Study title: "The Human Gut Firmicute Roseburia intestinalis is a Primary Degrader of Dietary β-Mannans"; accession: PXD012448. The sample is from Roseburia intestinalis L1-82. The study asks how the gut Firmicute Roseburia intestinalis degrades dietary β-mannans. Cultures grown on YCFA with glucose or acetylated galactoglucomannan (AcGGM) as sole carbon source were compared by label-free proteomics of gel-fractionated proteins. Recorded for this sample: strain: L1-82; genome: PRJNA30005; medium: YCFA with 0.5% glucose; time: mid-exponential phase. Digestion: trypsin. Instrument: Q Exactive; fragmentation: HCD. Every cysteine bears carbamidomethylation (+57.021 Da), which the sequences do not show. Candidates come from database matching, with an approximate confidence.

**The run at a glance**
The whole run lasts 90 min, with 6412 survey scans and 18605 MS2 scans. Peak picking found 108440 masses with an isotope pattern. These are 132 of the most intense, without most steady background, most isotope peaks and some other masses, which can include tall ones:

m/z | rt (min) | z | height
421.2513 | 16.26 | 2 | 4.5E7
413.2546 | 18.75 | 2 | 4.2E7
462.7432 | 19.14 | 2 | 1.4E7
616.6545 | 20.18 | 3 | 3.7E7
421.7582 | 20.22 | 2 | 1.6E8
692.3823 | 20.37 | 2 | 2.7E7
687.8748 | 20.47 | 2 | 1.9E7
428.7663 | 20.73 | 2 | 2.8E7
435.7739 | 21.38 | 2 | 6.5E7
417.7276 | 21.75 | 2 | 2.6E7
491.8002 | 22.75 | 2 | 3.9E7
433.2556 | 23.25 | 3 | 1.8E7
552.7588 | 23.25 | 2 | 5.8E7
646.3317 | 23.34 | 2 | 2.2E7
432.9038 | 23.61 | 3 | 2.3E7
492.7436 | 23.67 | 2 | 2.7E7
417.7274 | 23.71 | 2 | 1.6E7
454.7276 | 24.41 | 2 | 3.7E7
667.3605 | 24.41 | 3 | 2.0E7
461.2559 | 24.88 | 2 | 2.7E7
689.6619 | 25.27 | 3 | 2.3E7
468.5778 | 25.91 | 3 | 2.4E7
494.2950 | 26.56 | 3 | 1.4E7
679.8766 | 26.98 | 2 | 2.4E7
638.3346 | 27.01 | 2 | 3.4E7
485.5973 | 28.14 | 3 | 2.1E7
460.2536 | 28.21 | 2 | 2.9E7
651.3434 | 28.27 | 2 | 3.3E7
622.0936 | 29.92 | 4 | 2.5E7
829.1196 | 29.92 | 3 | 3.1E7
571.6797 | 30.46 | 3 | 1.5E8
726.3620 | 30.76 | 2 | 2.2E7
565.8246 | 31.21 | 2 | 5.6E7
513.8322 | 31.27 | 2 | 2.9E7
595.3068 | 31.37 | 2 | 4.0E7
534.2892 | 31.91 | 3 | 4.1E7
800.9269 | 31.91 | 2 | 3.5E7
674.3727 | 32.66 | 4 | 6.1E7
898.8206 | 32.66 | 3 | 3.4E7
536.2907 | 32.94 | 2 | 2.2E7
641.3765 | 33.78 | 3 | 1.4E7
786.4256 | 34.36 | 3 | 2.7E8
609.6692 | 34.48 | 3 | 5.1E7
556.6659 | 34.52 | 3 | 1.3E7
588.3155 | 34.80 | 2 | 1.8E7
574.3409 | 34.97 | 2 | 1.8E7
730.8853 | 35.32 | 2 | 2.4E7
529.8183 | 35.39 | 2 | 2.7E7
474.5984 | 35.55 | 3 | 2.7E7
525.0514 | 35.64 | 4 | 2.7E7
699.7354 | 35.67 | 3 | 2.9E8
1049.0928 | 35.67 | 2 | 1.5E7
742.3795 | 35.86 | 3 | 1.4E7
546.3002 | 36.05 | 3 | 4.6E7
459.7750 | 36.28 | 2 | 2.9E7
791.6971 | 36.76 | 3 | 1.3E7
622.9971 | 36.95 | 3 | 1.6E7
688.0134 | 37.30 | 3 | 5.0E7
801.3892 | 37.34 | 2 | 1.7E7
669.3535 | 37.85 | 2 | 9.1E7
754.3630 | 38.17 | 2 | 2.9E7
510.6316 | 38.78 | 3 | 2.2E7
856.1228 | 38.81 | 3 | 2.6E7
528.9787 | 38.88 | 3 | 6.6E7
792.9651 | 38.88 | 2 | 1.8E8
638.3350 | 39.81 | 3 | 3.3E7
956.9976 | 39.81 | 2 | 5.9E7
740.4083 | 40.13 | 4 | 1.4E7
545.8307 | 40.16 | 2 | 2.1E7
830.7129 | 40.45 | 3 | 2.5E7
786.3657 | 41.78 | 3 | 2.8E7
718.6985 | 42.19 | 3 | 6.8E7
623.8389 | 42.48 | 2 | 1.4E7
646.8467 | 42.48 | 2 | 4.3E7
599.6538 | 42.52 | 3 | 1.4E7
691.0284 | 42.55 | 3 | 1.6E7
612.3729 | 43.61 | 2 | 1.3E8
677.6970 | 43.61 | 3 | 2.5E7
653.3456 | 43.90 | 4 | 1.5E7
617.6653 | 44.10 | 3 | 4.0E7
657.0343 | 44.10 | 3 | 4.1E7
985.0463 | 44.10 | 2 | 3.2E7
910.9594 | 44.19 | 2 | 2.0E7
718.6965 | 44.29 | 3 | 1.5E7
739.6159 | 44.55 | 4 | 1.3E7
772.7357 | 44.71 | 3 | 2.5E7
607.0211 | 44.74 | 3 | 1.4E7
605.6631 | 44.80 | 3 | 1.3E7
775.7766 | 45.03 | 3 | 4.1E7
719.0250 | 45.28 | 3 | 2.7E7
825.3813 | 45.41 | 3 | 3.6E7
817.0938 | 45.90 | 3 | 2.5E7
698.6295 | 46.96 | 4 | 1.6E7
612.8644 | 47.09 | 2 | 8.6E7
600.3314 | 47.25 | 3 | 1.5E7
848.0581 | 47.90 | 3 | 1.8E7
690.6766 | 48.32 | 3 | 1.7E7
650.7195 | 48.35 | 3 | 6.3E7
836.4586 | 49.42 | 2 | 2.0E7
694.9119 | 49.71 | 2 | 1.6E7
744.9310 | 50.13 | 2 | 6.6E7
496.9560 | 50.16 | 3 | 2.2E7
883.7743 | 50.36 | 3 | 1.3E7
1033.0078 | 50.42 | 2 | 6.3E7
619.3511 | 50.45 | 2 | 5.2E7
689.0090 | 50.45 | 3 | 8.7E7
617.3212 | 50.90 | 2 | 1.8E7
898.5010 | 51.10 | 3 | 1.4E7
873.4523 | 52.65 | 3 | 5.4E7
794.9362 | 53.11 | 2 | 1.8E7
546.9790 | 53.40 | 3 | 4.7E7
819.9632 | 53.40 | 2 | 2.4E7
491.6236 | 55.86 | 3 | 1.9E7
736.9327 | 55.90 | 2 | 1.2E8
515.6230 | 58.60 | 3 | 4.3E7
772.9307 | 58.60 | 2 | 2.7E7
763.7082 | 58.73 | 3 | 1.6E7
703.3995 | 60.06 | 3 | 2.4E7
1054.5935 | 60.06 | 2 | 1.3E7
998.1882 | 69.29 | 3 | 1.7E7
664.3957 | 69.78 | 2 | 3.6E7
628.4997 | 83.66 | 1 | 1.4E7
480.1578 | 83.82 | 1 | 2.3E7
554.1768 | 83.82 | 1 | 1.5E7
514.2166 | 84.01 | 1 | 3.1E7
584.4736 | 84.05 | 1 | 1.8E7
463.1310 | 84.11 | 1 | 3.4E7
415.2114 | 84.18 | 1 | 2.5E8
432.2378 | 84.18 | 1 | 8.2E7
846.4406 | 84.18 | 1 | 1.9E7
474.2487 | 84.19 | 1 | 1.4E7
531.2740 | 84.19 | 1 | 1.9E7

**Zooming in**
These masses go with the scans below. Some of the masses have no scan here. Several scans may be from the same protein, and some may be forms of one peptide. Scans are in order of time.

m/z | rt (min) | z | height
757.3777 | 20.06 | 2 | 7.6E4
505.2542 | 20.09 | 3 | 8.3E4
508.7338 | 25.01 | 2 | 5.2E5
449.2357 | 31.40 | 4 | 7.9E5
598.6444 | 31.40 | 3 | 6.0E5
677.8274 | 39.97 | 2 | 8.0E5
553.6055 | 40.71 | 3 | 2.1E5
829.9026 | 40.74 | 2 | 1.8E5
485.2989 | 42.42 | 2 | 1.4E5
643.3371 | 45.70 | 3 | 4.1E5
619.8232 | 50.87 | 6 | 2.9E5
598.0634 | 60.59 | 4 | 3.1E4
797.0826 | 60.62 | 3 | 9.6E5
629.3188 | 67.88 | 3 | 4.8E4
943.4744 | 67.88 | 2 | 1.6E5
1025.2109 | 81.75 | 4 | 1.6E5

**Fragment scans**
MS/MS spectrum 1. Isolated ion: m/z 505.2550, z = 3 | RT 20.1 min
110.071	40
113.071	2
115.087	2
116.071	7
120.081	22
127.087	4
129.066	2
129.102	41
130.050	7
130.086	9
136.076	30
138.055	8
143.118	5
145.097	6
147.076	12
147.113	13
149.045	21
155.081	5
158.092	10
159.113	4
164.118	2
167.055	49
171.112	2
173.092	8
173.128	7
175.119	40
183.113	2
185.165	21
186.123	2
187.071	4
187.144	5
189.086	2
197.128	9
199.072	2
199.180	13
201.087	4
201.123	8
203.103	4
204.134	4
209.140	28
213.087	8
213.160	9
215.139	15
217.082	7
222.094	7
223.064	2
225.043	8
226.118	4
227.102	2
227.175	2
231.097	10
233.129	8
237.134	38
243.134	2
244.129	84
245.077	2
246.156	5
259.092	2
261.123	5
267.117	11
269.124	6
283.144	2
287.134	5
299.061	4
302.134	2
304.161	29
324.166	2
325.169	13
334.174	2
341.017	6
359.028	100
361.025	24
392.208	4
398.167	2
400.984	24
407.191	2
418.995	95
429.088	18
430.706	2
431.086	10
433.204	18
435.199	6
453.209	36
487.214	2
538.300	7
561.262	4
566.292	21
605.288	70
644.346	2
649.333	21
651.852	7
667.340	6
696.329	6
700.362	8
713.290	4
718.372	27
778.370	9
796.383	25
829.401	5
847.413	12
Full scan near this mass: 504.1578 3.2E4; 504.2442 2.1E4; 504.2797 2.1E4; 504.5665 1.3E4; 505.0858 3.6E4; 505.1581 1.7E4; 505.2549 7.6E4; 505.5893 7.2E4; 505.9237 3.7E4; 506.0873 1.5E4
Interpreted peaks:
Imm-H	110.071
y1-NH3	158.092
y1	175.119
a2	209.140
b2	237.134
y2-NH3	287.134
internal TAE	302.134
y2	304.161
b3	324.166
b6-H2O++	325.169
b6++	334.174
y3	433.204
b4-H2O	435.199
b4	453.209
y4-NH3	487.214
a5	538.300
b5	566.292
y5	605.288
b6-H2O	649.333
b6	667.340
y6-H2O	700.362
y6	718.372
b7-H2O	778.370
b7	796.383
y7-H2O	829.401
y7	847.413
Candidates, best first: {"HVSEITELTAEER": "very high, 99%"}
From: Histidine triad domain protein (RIL182_00960, C7G666)

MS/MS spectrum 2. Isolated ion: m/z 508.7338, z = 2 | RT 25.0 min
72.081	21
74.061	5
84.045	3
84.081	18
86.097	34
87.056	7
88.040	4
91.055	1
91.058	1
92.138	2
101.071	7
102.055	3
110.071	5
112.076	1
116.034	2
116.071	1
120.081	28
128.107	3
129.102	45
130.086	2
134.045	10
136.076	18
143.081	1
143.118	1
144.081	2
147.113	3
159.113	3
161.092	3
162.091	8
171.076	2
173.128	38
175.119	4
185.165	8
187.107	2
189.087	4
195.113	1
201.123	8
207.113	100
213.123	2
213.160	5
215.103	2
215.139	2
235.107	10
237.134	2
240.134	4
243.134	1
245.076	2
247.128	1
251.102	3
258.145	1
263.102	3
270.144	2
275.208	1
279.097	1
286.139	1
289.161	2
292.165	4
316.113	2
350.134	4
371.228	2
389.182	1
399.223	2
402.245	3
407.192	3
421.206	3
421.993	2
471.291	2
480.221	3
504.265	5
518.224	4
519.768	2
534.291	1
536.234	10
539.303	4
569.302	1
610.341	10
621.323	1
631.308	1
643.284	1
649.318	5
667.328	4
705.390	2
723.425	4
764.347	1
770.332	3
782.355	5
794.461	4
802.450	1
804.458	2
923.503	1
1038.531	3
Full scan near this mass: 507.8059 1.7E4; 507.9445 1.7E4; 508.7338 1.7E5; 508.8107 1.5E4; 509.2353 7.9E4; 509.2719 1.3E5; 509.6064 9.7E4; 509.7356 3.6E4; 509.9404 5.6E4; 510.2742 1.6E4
Interpreted peaks:
Imm-E-H2O	84.045
Imm-K-NH3	84.081
Imm-L/I	86.097
Imm-D	88.040
Imm-E	102.055
y1-H2O	116.034
Imm-F	120.081
y1	134.045
Imm-Y	136.076
a2	207.113
internal EL-CO	215.139
b2	235.107
internal KE-H2O	240.134
internal EL	243.134
y2	247.128
internal DY-CO	251.102
internal KE	258.145
internal FD	263.102
internal DY	279.097
internal YK	292.165
b3	350.134
internal KEL	371.228
internal DYK	407.192
internal YKE	421.206
y4	504.265
internal YKEL	534.291
internal DYKE	536.234
y5-H2O	649.318
y5	667.328
y6-H2O	764.347
b6	770.332
y6	782.355
Candidates, best first: {"SFDYKELD": "very high, 99%"}
From: Beta-xylosidase (xynB_2, C7GHZ8)

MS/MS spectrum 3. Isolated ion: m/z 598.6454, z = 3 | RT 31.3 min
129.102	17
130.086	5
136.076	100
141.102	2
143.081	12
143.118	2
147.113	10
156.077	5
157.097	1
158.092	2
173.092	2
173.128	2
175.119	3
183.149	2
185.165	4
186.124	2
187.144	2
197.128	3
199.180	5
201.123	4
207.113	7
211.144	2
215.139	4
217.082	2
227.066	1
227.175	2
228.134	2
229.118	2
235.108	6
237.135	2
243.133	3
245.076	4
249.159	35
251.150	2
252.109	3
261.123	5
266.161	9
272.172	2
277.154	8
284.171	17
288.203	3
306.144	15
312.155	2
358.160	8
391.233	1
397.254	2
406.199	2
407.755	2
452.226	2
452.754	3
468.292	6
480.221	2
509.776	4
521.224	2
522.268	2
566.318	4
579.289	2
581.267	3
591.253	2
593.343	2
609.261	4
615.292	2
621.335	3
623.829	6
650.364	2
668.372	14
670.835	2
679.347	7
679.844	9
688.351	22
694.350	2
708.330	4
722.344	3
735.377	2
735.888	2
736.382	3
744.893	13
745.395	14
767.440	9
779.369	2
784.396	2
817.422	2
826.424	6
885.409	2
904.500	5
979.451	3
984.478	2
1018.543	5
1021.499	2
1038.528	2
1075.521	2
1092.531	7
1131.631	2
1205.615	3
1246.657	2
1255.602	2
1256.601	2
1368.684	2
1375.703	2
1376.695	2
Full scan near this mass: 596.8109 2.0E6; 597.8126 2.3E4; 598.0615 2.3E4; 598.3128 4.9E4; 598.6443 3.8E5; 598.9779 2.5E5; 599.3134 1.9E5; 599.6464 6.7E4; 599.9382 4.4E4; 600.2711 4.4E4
Interpreted peaks:
y1-H2O	129.102
y1-NH3	130.086
Imm-Y	136.076
b2	143.081
y1	147.113
internal DI-CO	201.123
internal AY-CO	207.113
internal IE-CO	215.139
internal ED-CO	217.082
internal ED-H2O	227.066
internal IN	228.134
internal DI	229.118
internal AY	235.108
internal HV	237.135
internal IE	243.133
internal ED	245.076
internal YI-CO	249.159
internal LH	251.150
internal NH	252.109
y2-H2O	266.161
internal YI	277.154
y2	284.171
b3	306.144
internal IED	358.160
y3	397.254
internal YIE	406.199
y8++	452.754
y4	468.292
internal DINH	480.221
y9++	509.776
internal YIED	521.224
y10++	566.318
y11++	623.829
y6-H2O	650.364
y6	668.372
y12-H2O++	679.347
y12-NH3++	679.844
y12++	688.351
y13-H2O++	735.888
y13-NH3++	736.382
y13++	744.893
y13++ isotope	745.395
y7	767.440
y14-H2O++	817.422
y14++	826.424
y8	904.500
y9	1018.543
y10	1131.631
y11	1246.657
y12	1375.703
y12 isotope	1376.695
Candidates, best first: {"AAYIEDINHVAEALHK": "very high, 99%"}
From: Histidine triad domain protein (RIL182_00960, C7G666)

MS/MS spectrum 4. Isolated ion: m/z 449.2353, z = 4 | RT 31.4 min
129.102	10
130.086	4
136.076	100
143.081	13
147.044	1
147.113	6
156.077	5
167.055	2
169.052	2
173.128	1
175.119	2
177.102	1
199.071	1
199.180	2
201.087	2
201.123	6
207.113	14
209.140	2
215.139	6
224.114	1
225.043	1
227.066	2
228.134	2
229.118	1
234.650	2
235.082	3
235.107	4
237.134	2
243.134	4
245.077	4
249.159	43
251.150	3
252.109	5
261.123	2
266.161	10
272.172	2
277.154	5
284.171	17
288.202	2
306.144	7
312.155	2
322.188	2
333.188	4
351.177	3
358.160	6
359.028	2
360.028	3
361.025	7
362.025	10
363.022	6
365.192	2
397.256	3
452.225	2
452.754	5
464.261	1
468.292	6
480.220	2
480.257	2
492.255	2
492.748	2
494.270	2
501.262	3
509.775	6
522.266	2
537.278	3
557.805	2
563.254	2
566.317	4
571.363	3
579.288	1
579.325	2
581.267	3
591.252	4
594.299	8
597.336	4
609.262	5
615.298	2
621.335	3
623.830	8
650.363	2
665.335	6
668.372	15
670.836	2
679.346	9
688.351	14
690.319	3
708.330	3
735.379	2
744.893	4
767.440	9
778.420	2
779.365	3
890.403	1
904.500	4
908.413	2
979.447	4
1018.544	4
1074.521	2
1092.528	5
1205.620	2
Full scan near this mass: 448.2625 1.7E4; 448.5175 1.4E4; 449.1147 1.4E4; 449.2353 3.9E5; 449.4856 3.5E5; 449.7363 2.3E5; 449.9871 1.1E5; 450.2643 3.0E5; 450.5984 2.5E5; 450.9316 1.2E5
Same neutral mass as scan 3, in a different charge state and at about the same time. The peaks in common include that scan's y8, y8++, y9, y9++, y10++, y11++, y12++ and y13++.
Interpreted peaks:
y1-H2O	129.102
y1-NH3	130.086
Imm-Y	136.076
b2	143.081
y1	147.113
internal AE	201.087
internal DI-CO	201.123
internal AY-CO	207.113
internal HV-CO	209.140
internal IE-CO	215.139
internal NH-CO	224.114
internal ED-H2O	227.066
internal IN	228.134
internal DI	229.118
y4++	234.650
internal AY	235.107
internal HV	237.134
internal IE	243.134
internal ED	245.077
internal YI-CO	249.159
internal LH	251.150
internal NH	252.109
y2-H2O	266.161
internal YI	277.154
y2	284.171
b3	306.144
internal ALH	322.188
internal NHV	351.177
internal IED	358.160
internal INH	365.192
y3	397.256
y8++	452.754
internal INHV	464.261
y4	468.292
internal DINH	480.220
y9-NH3++	501.262
y9++	509.775
y10-NH3++	557.805
y10++	566.317
y5-H2O	579.325
y5	597.336
y11++	623.830
y6-H2O	650.363
y6	668.372
y12-H2O++	679.346
y12++	688.351
y13++	744.893
y7	767.440
y8	904.500
y9	1018.544
Candidates, best first: {"AAYIEDINHVAEALHK": "very high, 99%"}
From: Histidine triad domain protein (RIL182_00960, C7G666)

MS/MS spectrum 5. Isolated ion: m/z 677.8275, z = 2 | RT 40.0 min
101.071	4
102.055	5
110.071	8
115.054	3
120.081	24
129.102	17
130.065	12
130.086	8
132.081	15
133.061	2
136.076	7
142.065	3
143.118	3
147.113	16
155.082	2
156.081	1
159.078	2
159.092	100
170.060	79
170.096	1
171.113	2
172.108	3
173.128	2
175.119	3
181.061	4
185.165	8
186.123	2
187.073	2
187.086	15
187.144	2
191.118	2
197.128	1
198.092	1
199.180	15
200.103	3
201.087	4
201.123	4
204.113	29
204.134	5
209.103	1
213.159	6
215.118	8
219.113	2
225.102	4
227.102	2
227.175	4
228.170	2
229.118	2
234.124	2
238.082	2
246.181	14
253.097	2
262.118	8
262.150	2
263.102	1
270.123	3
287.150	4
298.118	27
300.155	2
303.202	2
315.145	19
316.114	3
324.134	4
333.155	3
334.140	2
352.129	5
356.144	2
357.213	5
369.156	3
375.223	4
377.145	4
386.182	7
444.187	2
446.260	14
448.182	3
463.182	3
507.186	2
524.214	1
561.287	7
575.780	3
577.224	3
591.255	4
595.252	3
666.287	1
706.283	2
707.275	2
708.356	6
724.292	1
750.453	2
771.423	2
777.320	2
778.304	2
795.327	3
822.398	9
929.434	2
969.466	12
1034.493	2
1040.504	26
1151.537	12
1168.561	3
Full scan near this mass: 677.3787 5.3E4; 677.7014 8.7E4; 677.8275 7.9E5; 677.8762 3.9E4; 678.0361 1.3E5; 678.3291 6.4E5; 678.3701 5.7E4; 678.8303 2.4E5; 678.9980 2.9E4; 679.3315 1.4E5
Interpreted peaks:
Imm-Q	101.071
Imm-E	102.055
Imm-F	120.081
y1-H2O	129.102
y1-NH3	130.086
y1	147.113
Imm-W	159.092
internal QA-CO	172.108
internal DA	187.073
internal AF-CO	191.118
internal QA	200.103
internal AE	201.087
internal EV-CO	201.123
internal AF	219.113
y2-H2O	228.170
internal EV	229.118
internal FN-CO	234.124
y2	246.181
internal FN	262.118
internal FD	263.102
a2	287.150
b2-NH3	298.118
internal AEV	300.155
b2	315.145
internal DAE	316.114
internal AFN	333.155
internal FDA	334.140
y3-H2O	357.213
b3-NH3	369.156
y3	375.223
internal NFD	377.145
b3	386.182
y4	446.260
internal NFDA	448.182
internal FDAE	463.182
internal FNFD	524.214
y5	561.287
y10-H2O++	575.780
y6	708.356
y7	822.398
y8	969.466
y9	1040.504
y10-NH3	1151.537
y10	1168.561
Candidates, best first: {"WQAFNFDAEVK": "very high, 99%"}
From: Beta-xylosidase (xynB_2, C7GHZ8)

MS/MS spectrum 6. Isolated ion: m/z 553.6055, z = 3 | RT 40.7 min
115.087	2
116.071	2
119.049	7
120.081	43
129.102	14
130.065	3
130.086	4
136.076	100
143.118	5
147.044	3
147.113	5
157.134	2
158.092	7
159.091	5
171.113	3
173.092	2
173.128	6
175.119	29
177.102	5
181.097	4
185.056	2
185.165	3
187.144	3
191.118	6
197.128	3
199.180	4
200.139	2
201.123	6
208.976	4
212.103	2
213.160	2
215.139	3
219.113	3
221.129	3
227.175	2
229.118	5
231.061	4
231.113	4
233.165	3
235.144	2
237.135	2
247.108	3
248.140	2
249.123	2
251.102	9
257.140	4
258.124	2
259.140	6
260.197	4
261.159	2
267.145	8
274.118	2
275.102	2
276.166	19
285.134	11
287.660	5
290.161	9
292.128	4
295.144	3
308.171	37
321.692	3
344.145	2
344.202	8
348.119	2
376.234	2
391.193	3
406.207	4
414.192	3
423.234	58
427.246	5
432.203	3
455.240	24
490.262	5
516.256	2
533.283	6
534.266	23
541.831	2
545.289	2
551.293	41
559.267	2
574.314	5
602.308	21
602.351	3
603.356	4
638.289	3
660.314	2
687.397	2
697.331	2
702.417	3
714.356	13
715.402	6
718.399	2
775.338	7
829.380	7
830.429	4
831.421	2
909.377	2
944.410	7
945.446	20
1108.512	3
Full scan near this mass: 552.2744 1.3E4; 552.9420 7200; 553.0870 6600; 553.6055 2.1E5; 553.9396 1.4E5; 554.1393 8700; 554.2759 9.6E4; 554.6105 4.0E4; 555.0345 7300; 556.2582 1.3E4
Interpreted peaks:
Imm-F	120.081
Imm-Y	136.076
a2	143.118
y1-NH3	158.092
b2	171.113
y1	175.119
internal LD-CO	201.123
internal FT-CO	221.129
internal LD	229.118
internal DD	231.061
internal FT-H2O	231.113
internal FL-CO	233.165
internal VH	237.135
internal FT	249.123
internal HF-CO	257.140
y2-NH3	259.140
internal FL	261.159
y4-H2O++	267.145
y2	276.166
internal HF	285.134
b3-H2O	290.161
internal YQ	292.128
internal FF	295.144
b3	308.171
internal LDD	344.145
y3-NH3	406.207
y3	423.234
a4	427.246
internal HFF	432.203
b4	455.240
y4-H2O	533.283
y4-NH3	534.266
internal HFFL	545.289
y4	551.293
a5	574.314
b5	602.308
y5-NH3	697.331
y5	714.356
y6	829.380
y7	944.410
b8	945.446
b9	1108.512
Candidates, best first: {"AVHFFLDDYQFTR": "very high, 99%"}
From: DUF4417 domain-containing protein (RIL182_02253, C7GC14)

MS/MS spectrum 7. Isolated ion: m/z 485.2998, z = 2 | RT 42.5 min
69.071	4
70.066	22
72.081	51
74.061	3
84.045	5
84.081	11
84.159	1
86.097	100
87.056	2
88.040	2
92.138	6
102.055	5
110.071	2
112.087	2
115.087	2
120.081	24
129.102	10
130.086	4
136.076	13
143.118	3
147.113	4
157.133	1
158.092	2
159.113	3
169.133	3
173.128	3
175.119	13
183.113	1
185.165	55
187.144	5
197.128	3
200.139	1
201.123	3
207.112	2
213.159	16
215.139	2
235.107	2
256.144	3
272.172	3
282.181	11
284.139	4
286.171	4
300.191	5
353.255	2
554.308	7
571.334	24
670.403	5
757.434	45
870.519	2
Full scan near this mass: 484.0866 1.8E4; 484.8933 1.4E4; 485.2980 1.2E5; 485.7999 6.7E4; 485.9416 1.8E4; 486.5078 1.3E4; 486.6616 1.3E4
Interpreted peaks:
Imm-P	70.066
Imm-V	72.081
Imm-L/I	86.097
Imm-R-NH3	112.087
y1-NH3	158.092
internal VP-CO	169.133
internal IS-CO	173.128
y1	175.119
internal IS-H2O	183.113
a2	185.165
internal VP	197.128
internal IS	201.123
b2	213.159
internal PW-CO	256.144
b3-H2O	282.181
internal PW	284.139
y4++	286.171
b3	300.191
y4-NH3	554.308
y4	571.334
y5	670.403
y6	757.434
y7	870.519
Candidates, best first: {"VISVPWLR": "very high, 99%"}
From: Glycosyl hydrolase family 32 (sacC, C7G9C0)

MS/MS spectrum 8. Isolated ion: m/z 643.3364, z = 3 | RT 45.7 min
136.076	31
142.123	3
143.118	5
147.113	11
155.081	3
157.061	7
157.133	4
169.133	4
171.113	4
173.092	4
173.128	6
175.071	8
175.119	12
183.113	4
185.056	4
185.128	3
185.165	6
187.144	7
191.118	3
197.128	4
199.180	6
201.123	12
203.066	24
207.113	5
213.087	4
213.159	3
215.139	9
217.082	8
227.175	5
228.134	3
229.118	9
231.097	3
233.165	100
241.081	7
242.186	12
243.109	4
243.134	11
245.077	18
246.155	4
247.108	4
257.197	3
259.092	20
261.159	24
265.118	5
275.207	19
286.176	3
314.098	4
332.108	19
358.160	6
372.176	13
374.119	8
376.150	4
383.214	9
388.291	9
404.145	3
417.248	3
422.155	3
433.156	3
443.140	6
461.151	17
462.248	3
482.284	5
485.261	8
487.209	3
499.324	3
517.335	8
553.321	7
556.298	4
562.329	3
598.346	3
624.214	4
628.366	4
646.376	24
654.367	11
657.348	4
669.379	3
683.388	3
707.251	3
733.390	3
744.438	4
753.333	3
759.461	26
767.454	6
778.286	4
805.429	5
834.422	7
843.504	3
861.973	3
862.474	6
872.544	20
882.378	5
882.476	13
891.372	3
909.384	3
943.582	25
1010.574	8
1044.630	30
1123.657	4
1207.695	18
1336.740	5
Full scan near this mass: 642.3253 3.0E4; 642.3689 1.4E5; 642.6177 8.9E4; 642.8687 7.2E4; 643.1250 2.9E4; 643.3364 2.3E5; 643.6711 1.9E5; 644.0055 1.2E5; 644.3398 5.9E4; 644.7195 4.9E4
Interpreted peaks:
Imm-Y	136.076
y1	147.113
internal TA-H2O	155.081
internal AL-CO	157.133
internal TA	173.092
internal LS-CO	173.128
internal SD-CO	175.071
internal LS-H2O	183.113
internal SD-H2O	185.056
internal AL	185.128
internal LI-CO	199.180
internal LS	201.123
internal SD	203.066
internal IE-CO	215.139
internal DE-CO	217.082
internal LI	227.175
internal EE-CO	231.097
a2	233.165
internal EE-H2O	241.081
internal IE	243.134
internal DE	245.077
internal YT-H2O	247.108
y2-H2O	257.197
internal EE	259.092
b2	261.159
internal YT	265.118
y2	275.207
internal TAL	286.176
internal SDE-H2O	314.098
internal SDE	332.108
internal IEE	372.176
internal DEE	374.119
y3	388.291
internal EEY-H2O	404.145
internal EEY	422.155
internal SDEE	461.151
internal LIEE	485.261
y4-H2O	499.324
y4	517.335
y5-H2O	628.366
y5	646.376
y12++	733.390
y6	759.461
y14++	834.422
y7	872.544
y8	943.582
y9	1044.630
y10	1207.695
y11	1336.740
Candidates, best first: {"FLSDEEYTALIEEIKK": "very high, 99%"}
From: Histidine triad domain protein (RIL182_00960, C7G666)
Likely interfering peptide: IKFLNQVIDELELKDITAVHAR, charge 4, m/z 642.12; its peaks: y1 175.119, b2 242.186, y2 246.155, y3 383.214, y4 482.284, y5 553.321, y6 654.367, b6 744.438, y7 767.454, b7 843.504, y8 882.476, y9 1010.574, y10 1123.657

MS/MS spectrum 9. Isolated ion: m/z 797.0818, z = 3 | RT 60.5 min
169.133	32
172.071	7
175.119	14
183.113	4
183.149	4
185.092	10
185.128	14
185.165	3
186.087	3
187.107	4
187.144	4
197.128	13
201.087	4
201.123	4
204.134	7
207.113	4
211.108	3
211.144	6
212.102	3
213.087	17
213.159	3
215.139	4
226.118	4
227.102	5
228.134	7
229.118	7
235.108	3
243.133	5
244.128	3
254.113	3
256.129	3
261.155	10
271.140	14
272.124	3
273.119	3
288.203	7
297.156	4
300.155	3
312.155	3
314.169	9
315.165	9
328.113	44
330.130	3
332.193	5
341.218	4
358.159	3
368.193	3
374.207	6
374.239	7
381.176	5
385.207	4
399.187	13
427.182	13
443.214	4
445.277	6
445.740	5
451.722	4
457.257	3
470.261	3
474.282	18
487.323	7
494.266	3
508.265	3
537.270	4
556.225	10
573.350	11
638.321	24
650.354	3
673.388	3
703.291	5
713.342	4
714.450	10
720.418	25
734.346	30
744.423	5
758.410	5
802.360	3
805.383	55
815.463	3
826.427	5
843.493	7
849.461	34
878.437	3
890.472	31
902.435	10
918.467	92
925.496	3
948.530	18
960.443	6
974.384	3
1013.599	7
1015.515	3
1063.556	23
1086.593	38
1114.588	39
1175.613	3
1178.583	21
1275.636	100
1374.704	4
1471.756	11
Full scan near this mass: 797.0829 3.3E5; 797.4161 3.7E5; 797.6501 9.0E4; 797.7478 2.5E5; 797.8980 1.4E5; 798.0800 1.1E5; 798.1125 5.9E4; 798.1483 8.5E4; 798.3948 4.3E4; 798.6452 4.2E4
Interpreted peaks:
internal PV-CO	169.133
y1	175.119
internal IP-CO	183.149
internal PD-CO	185.092
internal PV	197.128
internal VE-CO	201.123
a2	207.113
internal VE-H2O	211.108
internal IP	211.144
internal PD	213.087
internal VE	229.118
b2	235.108
y2	288.203
internal DAI	300.155
internal VPD	312.155
internal PDD	328.113
internal DDV	330.130
internal VPDD	427.182
y3-NH3	457.257
y3	474.282
b9++	508.265
internal PDDVE	556.225
y4	573.350
y10++	638.321
internal PDDVEF	703.291
y5	720.418
b6	734.346
b7	805.383
y6	849.461
a8	890.472
b8	918.467
y7	948.530
b9	1015.515
y8	1063.556
a10	1086.593
b10	1114.588
y9	1178.583
y10	1275.636
y11	1374.704
y12	1471.756
Candidates, best first: {"SFLRDDAIPVPDDVEFVWLR": "very high, 99%"}
From: Beta-xylosidase (xynB_2, C7GHZ8)
Likely interfering peptide: ALEAPLYYISANAGLEGAVIINK, charge 3, m/z 797.44; its peaks: b2 185.128, y2 261.155, b3 314.169, y3 374.239, b4 385.207, y4 487.323, y7 714.450, b7 758.410, y8 843.493, y10 1013.599

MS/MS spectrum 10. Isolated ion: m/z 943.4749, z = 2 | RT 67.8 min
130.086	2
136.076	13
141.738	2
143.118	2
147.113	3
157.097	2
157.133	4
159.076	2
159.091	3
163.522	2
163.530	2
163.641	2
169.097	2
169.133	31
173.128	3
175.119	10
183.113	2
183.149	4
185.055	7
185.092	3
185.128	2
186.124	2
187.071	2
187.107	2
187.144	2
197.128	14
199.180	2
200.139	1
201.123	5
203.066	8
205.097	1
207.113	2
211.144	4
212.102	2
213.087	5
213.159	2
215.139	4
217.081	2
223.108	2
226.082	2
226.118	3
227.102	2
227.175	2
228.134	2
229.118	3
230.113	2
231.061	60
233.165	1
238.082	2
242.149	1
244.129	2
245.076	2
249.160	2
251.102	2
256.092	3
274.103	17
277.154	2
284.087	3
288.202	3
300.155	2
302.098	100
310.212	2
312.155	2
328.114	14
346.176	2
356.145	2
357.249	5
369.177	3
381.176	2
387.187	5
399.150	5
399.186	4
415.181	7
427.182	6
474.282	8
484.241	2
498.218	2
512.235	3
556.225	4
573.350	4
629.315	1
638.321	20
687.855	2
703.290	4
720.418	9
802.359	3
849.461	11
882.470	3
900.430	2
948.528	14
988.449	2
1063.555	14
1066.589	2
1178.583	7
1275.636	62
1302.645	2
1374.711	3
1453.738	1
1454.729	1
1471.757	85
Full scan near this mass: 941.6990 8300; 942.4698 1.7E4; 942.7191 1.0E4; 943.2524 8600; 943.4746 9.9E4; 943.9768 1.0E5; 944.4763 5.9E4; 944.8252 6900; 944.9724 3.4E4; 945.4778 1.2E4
Compared with scan 9, the neutral mass is about 503.29 Da lighter. The peaks in common include scan 9's y6, y7, y8, y9, y10, y10++, y11 and y12. Moved by the same mass: scan 9's b6 to 231.061 (b2 here), b7 to 302.098 (b3 here), b8 to 415.181 (b4 here), b9 to 512.235 (b5 here).
Interpreted peaks:
internal AI-CO	157.133
internal DA-CO	159.076
Imm-W	159.091
internal PV-CO	169.133
y1	175.119
internal IP-CO	183.149
internal PD-CO	185.092
internal AI	185.128
internal DA	187.071
internal PV	197.128
internal VE-CO	201.123
a2	203.066
internal IP	211.144
internal PD	213.087
internal VE	229.118
b2	231.061
a3	274.103
b3-H2O	284.087
y2	288.202
internal DAI	300.155
b3	302.098
internal IPV	310.212
internal VPD	312.155
internal PDD	328.114
a4	387.187
b4	415.181
internal VPDD	427.182
y3	474.282
a5	484.241
b5	512.235
internal PDDVE	556.225
y4	573.350
y10-H2O++	629.315
y10++	638.321
y11++	687.855
internal PDDVEF	703.290
y5	720.418
y6	849.461
y7	948.528
y8	1063.555
y9	1178.583
y10	1275.636
y11	1374.711
y12-H2O	1453.738
y12-NH3	1454.729
y12	1471.757
Candidates, best first: {"DDAIPVPDDVEFVWLR": "very high, 99%"}
From: Beta-xylosidase (xynB_2, C7GHZ8)

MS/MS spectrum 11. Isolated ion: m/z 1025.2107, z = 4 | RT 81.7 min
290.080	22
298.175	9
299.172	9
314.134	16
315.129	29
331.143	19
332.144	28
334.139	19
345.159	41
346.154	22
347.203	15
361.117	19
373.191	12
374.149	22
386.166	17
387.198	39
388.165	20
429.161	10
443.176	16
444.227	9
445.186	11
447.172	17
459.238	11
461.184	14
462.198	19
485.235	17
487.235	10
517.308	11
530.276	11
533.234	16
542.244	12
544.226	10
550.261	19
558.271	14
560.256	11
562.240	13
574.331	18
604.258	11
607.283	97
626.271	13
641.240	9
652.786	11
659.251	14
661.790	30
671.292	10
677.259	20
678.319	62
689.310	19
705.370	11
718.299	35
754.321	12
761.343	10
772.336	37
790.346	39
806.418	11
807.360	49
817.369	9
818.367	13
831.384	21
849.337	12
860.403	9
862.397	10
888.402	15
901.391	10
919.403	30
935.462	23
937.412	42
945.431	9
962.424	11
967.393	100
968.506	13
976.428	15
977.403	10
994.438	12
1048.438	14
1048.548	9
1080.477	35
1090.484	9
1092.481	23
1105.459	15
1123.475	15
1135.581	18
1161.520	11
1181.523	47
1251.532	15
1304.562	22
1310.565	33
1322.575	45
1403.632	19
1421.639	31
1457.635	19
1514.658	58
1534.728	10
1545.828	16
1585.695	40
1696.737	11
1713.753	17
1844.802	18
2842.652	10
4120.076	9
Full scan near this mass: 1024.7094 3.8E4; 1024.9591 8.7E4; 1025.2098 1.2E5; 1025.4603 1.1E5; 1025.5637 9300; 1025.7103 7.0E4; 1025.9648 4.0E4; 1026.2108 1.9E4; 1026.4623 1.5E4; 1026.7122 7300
Interpreted peaks: none
Candidates, best first: no reliable match

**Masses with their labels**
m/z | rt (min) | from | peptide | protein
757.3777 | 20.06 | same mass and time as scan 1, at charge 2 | HVSEITELTAEER | Histidine triad domain protein (C7G666)
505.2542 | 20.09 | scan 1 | HVSEITELTAEER | Histidine triad domain protein (C7G666)
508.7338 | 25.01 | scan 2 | SFDYKELD | Beta-xylosidase (C7GHZ8)
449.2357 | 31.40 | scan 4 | AAYIEDINHVAEALHK | Histidine triad domain protein (C7G666)
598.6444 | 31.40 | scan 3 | AAYIEDINHVAEALHK | Histidine triad domain protein (C7G666)
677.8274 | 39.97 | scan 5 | WQAFNFDAEVK | Beta-xylosidase (C7GHZ8)
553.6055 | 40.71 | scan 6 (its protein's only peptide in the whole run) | AVHFFLDDYQFTR | DUF4417 domain-containing protein (C7GC14) (rests on one peptide)
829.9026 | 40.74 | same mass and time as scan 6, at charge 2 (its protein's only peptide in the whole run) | AVHFFLDDYQFTR | DUF4417 domain-containing protein (C7GC14) (rests on one peptide)
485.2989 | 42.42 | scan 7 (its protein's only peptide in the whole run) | VISVPWLR | sacC (rests on one peptide)
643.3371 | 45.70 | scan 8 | FLSDEEYTALIEEIKK | Histidine triad domain protein (C7G666)
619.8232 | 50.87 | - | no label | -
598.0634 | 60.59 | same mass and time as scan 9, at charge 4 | SFLRDDAIPVPDDVEFVWLR | Beta-xylosidase (C7GHZ8)
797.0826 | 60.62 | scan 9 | SFLRDDAIPVPDDVEFVWLR | Beta-xylosidase (C7GHZ8)
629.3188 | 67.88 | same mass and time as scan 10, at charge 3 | DDAIPVPDDVEFVWLR | Beta-xylosidase (C7GHZ8)
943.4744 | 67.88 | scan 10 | DDAIPVPDDVEFVWLR | Beta-xylosidase (C7GHZ8)
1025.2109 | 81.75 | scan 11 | no label | -

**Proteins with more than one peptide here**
- Scans 1, 3, 4 and 8: 3 peptides of Histidine triad domain protein (RIL182_00960, C7G666). These scans cover residues 48-76 and 121-136 of its 138 residues.
- Scans 2, 5, 9 and 10: 4 peptides of Beta-xylosidase (xynB_2, C7GHZ8). These scans cover residues 387-397, 447-466 and 533-540 of its 540 residues.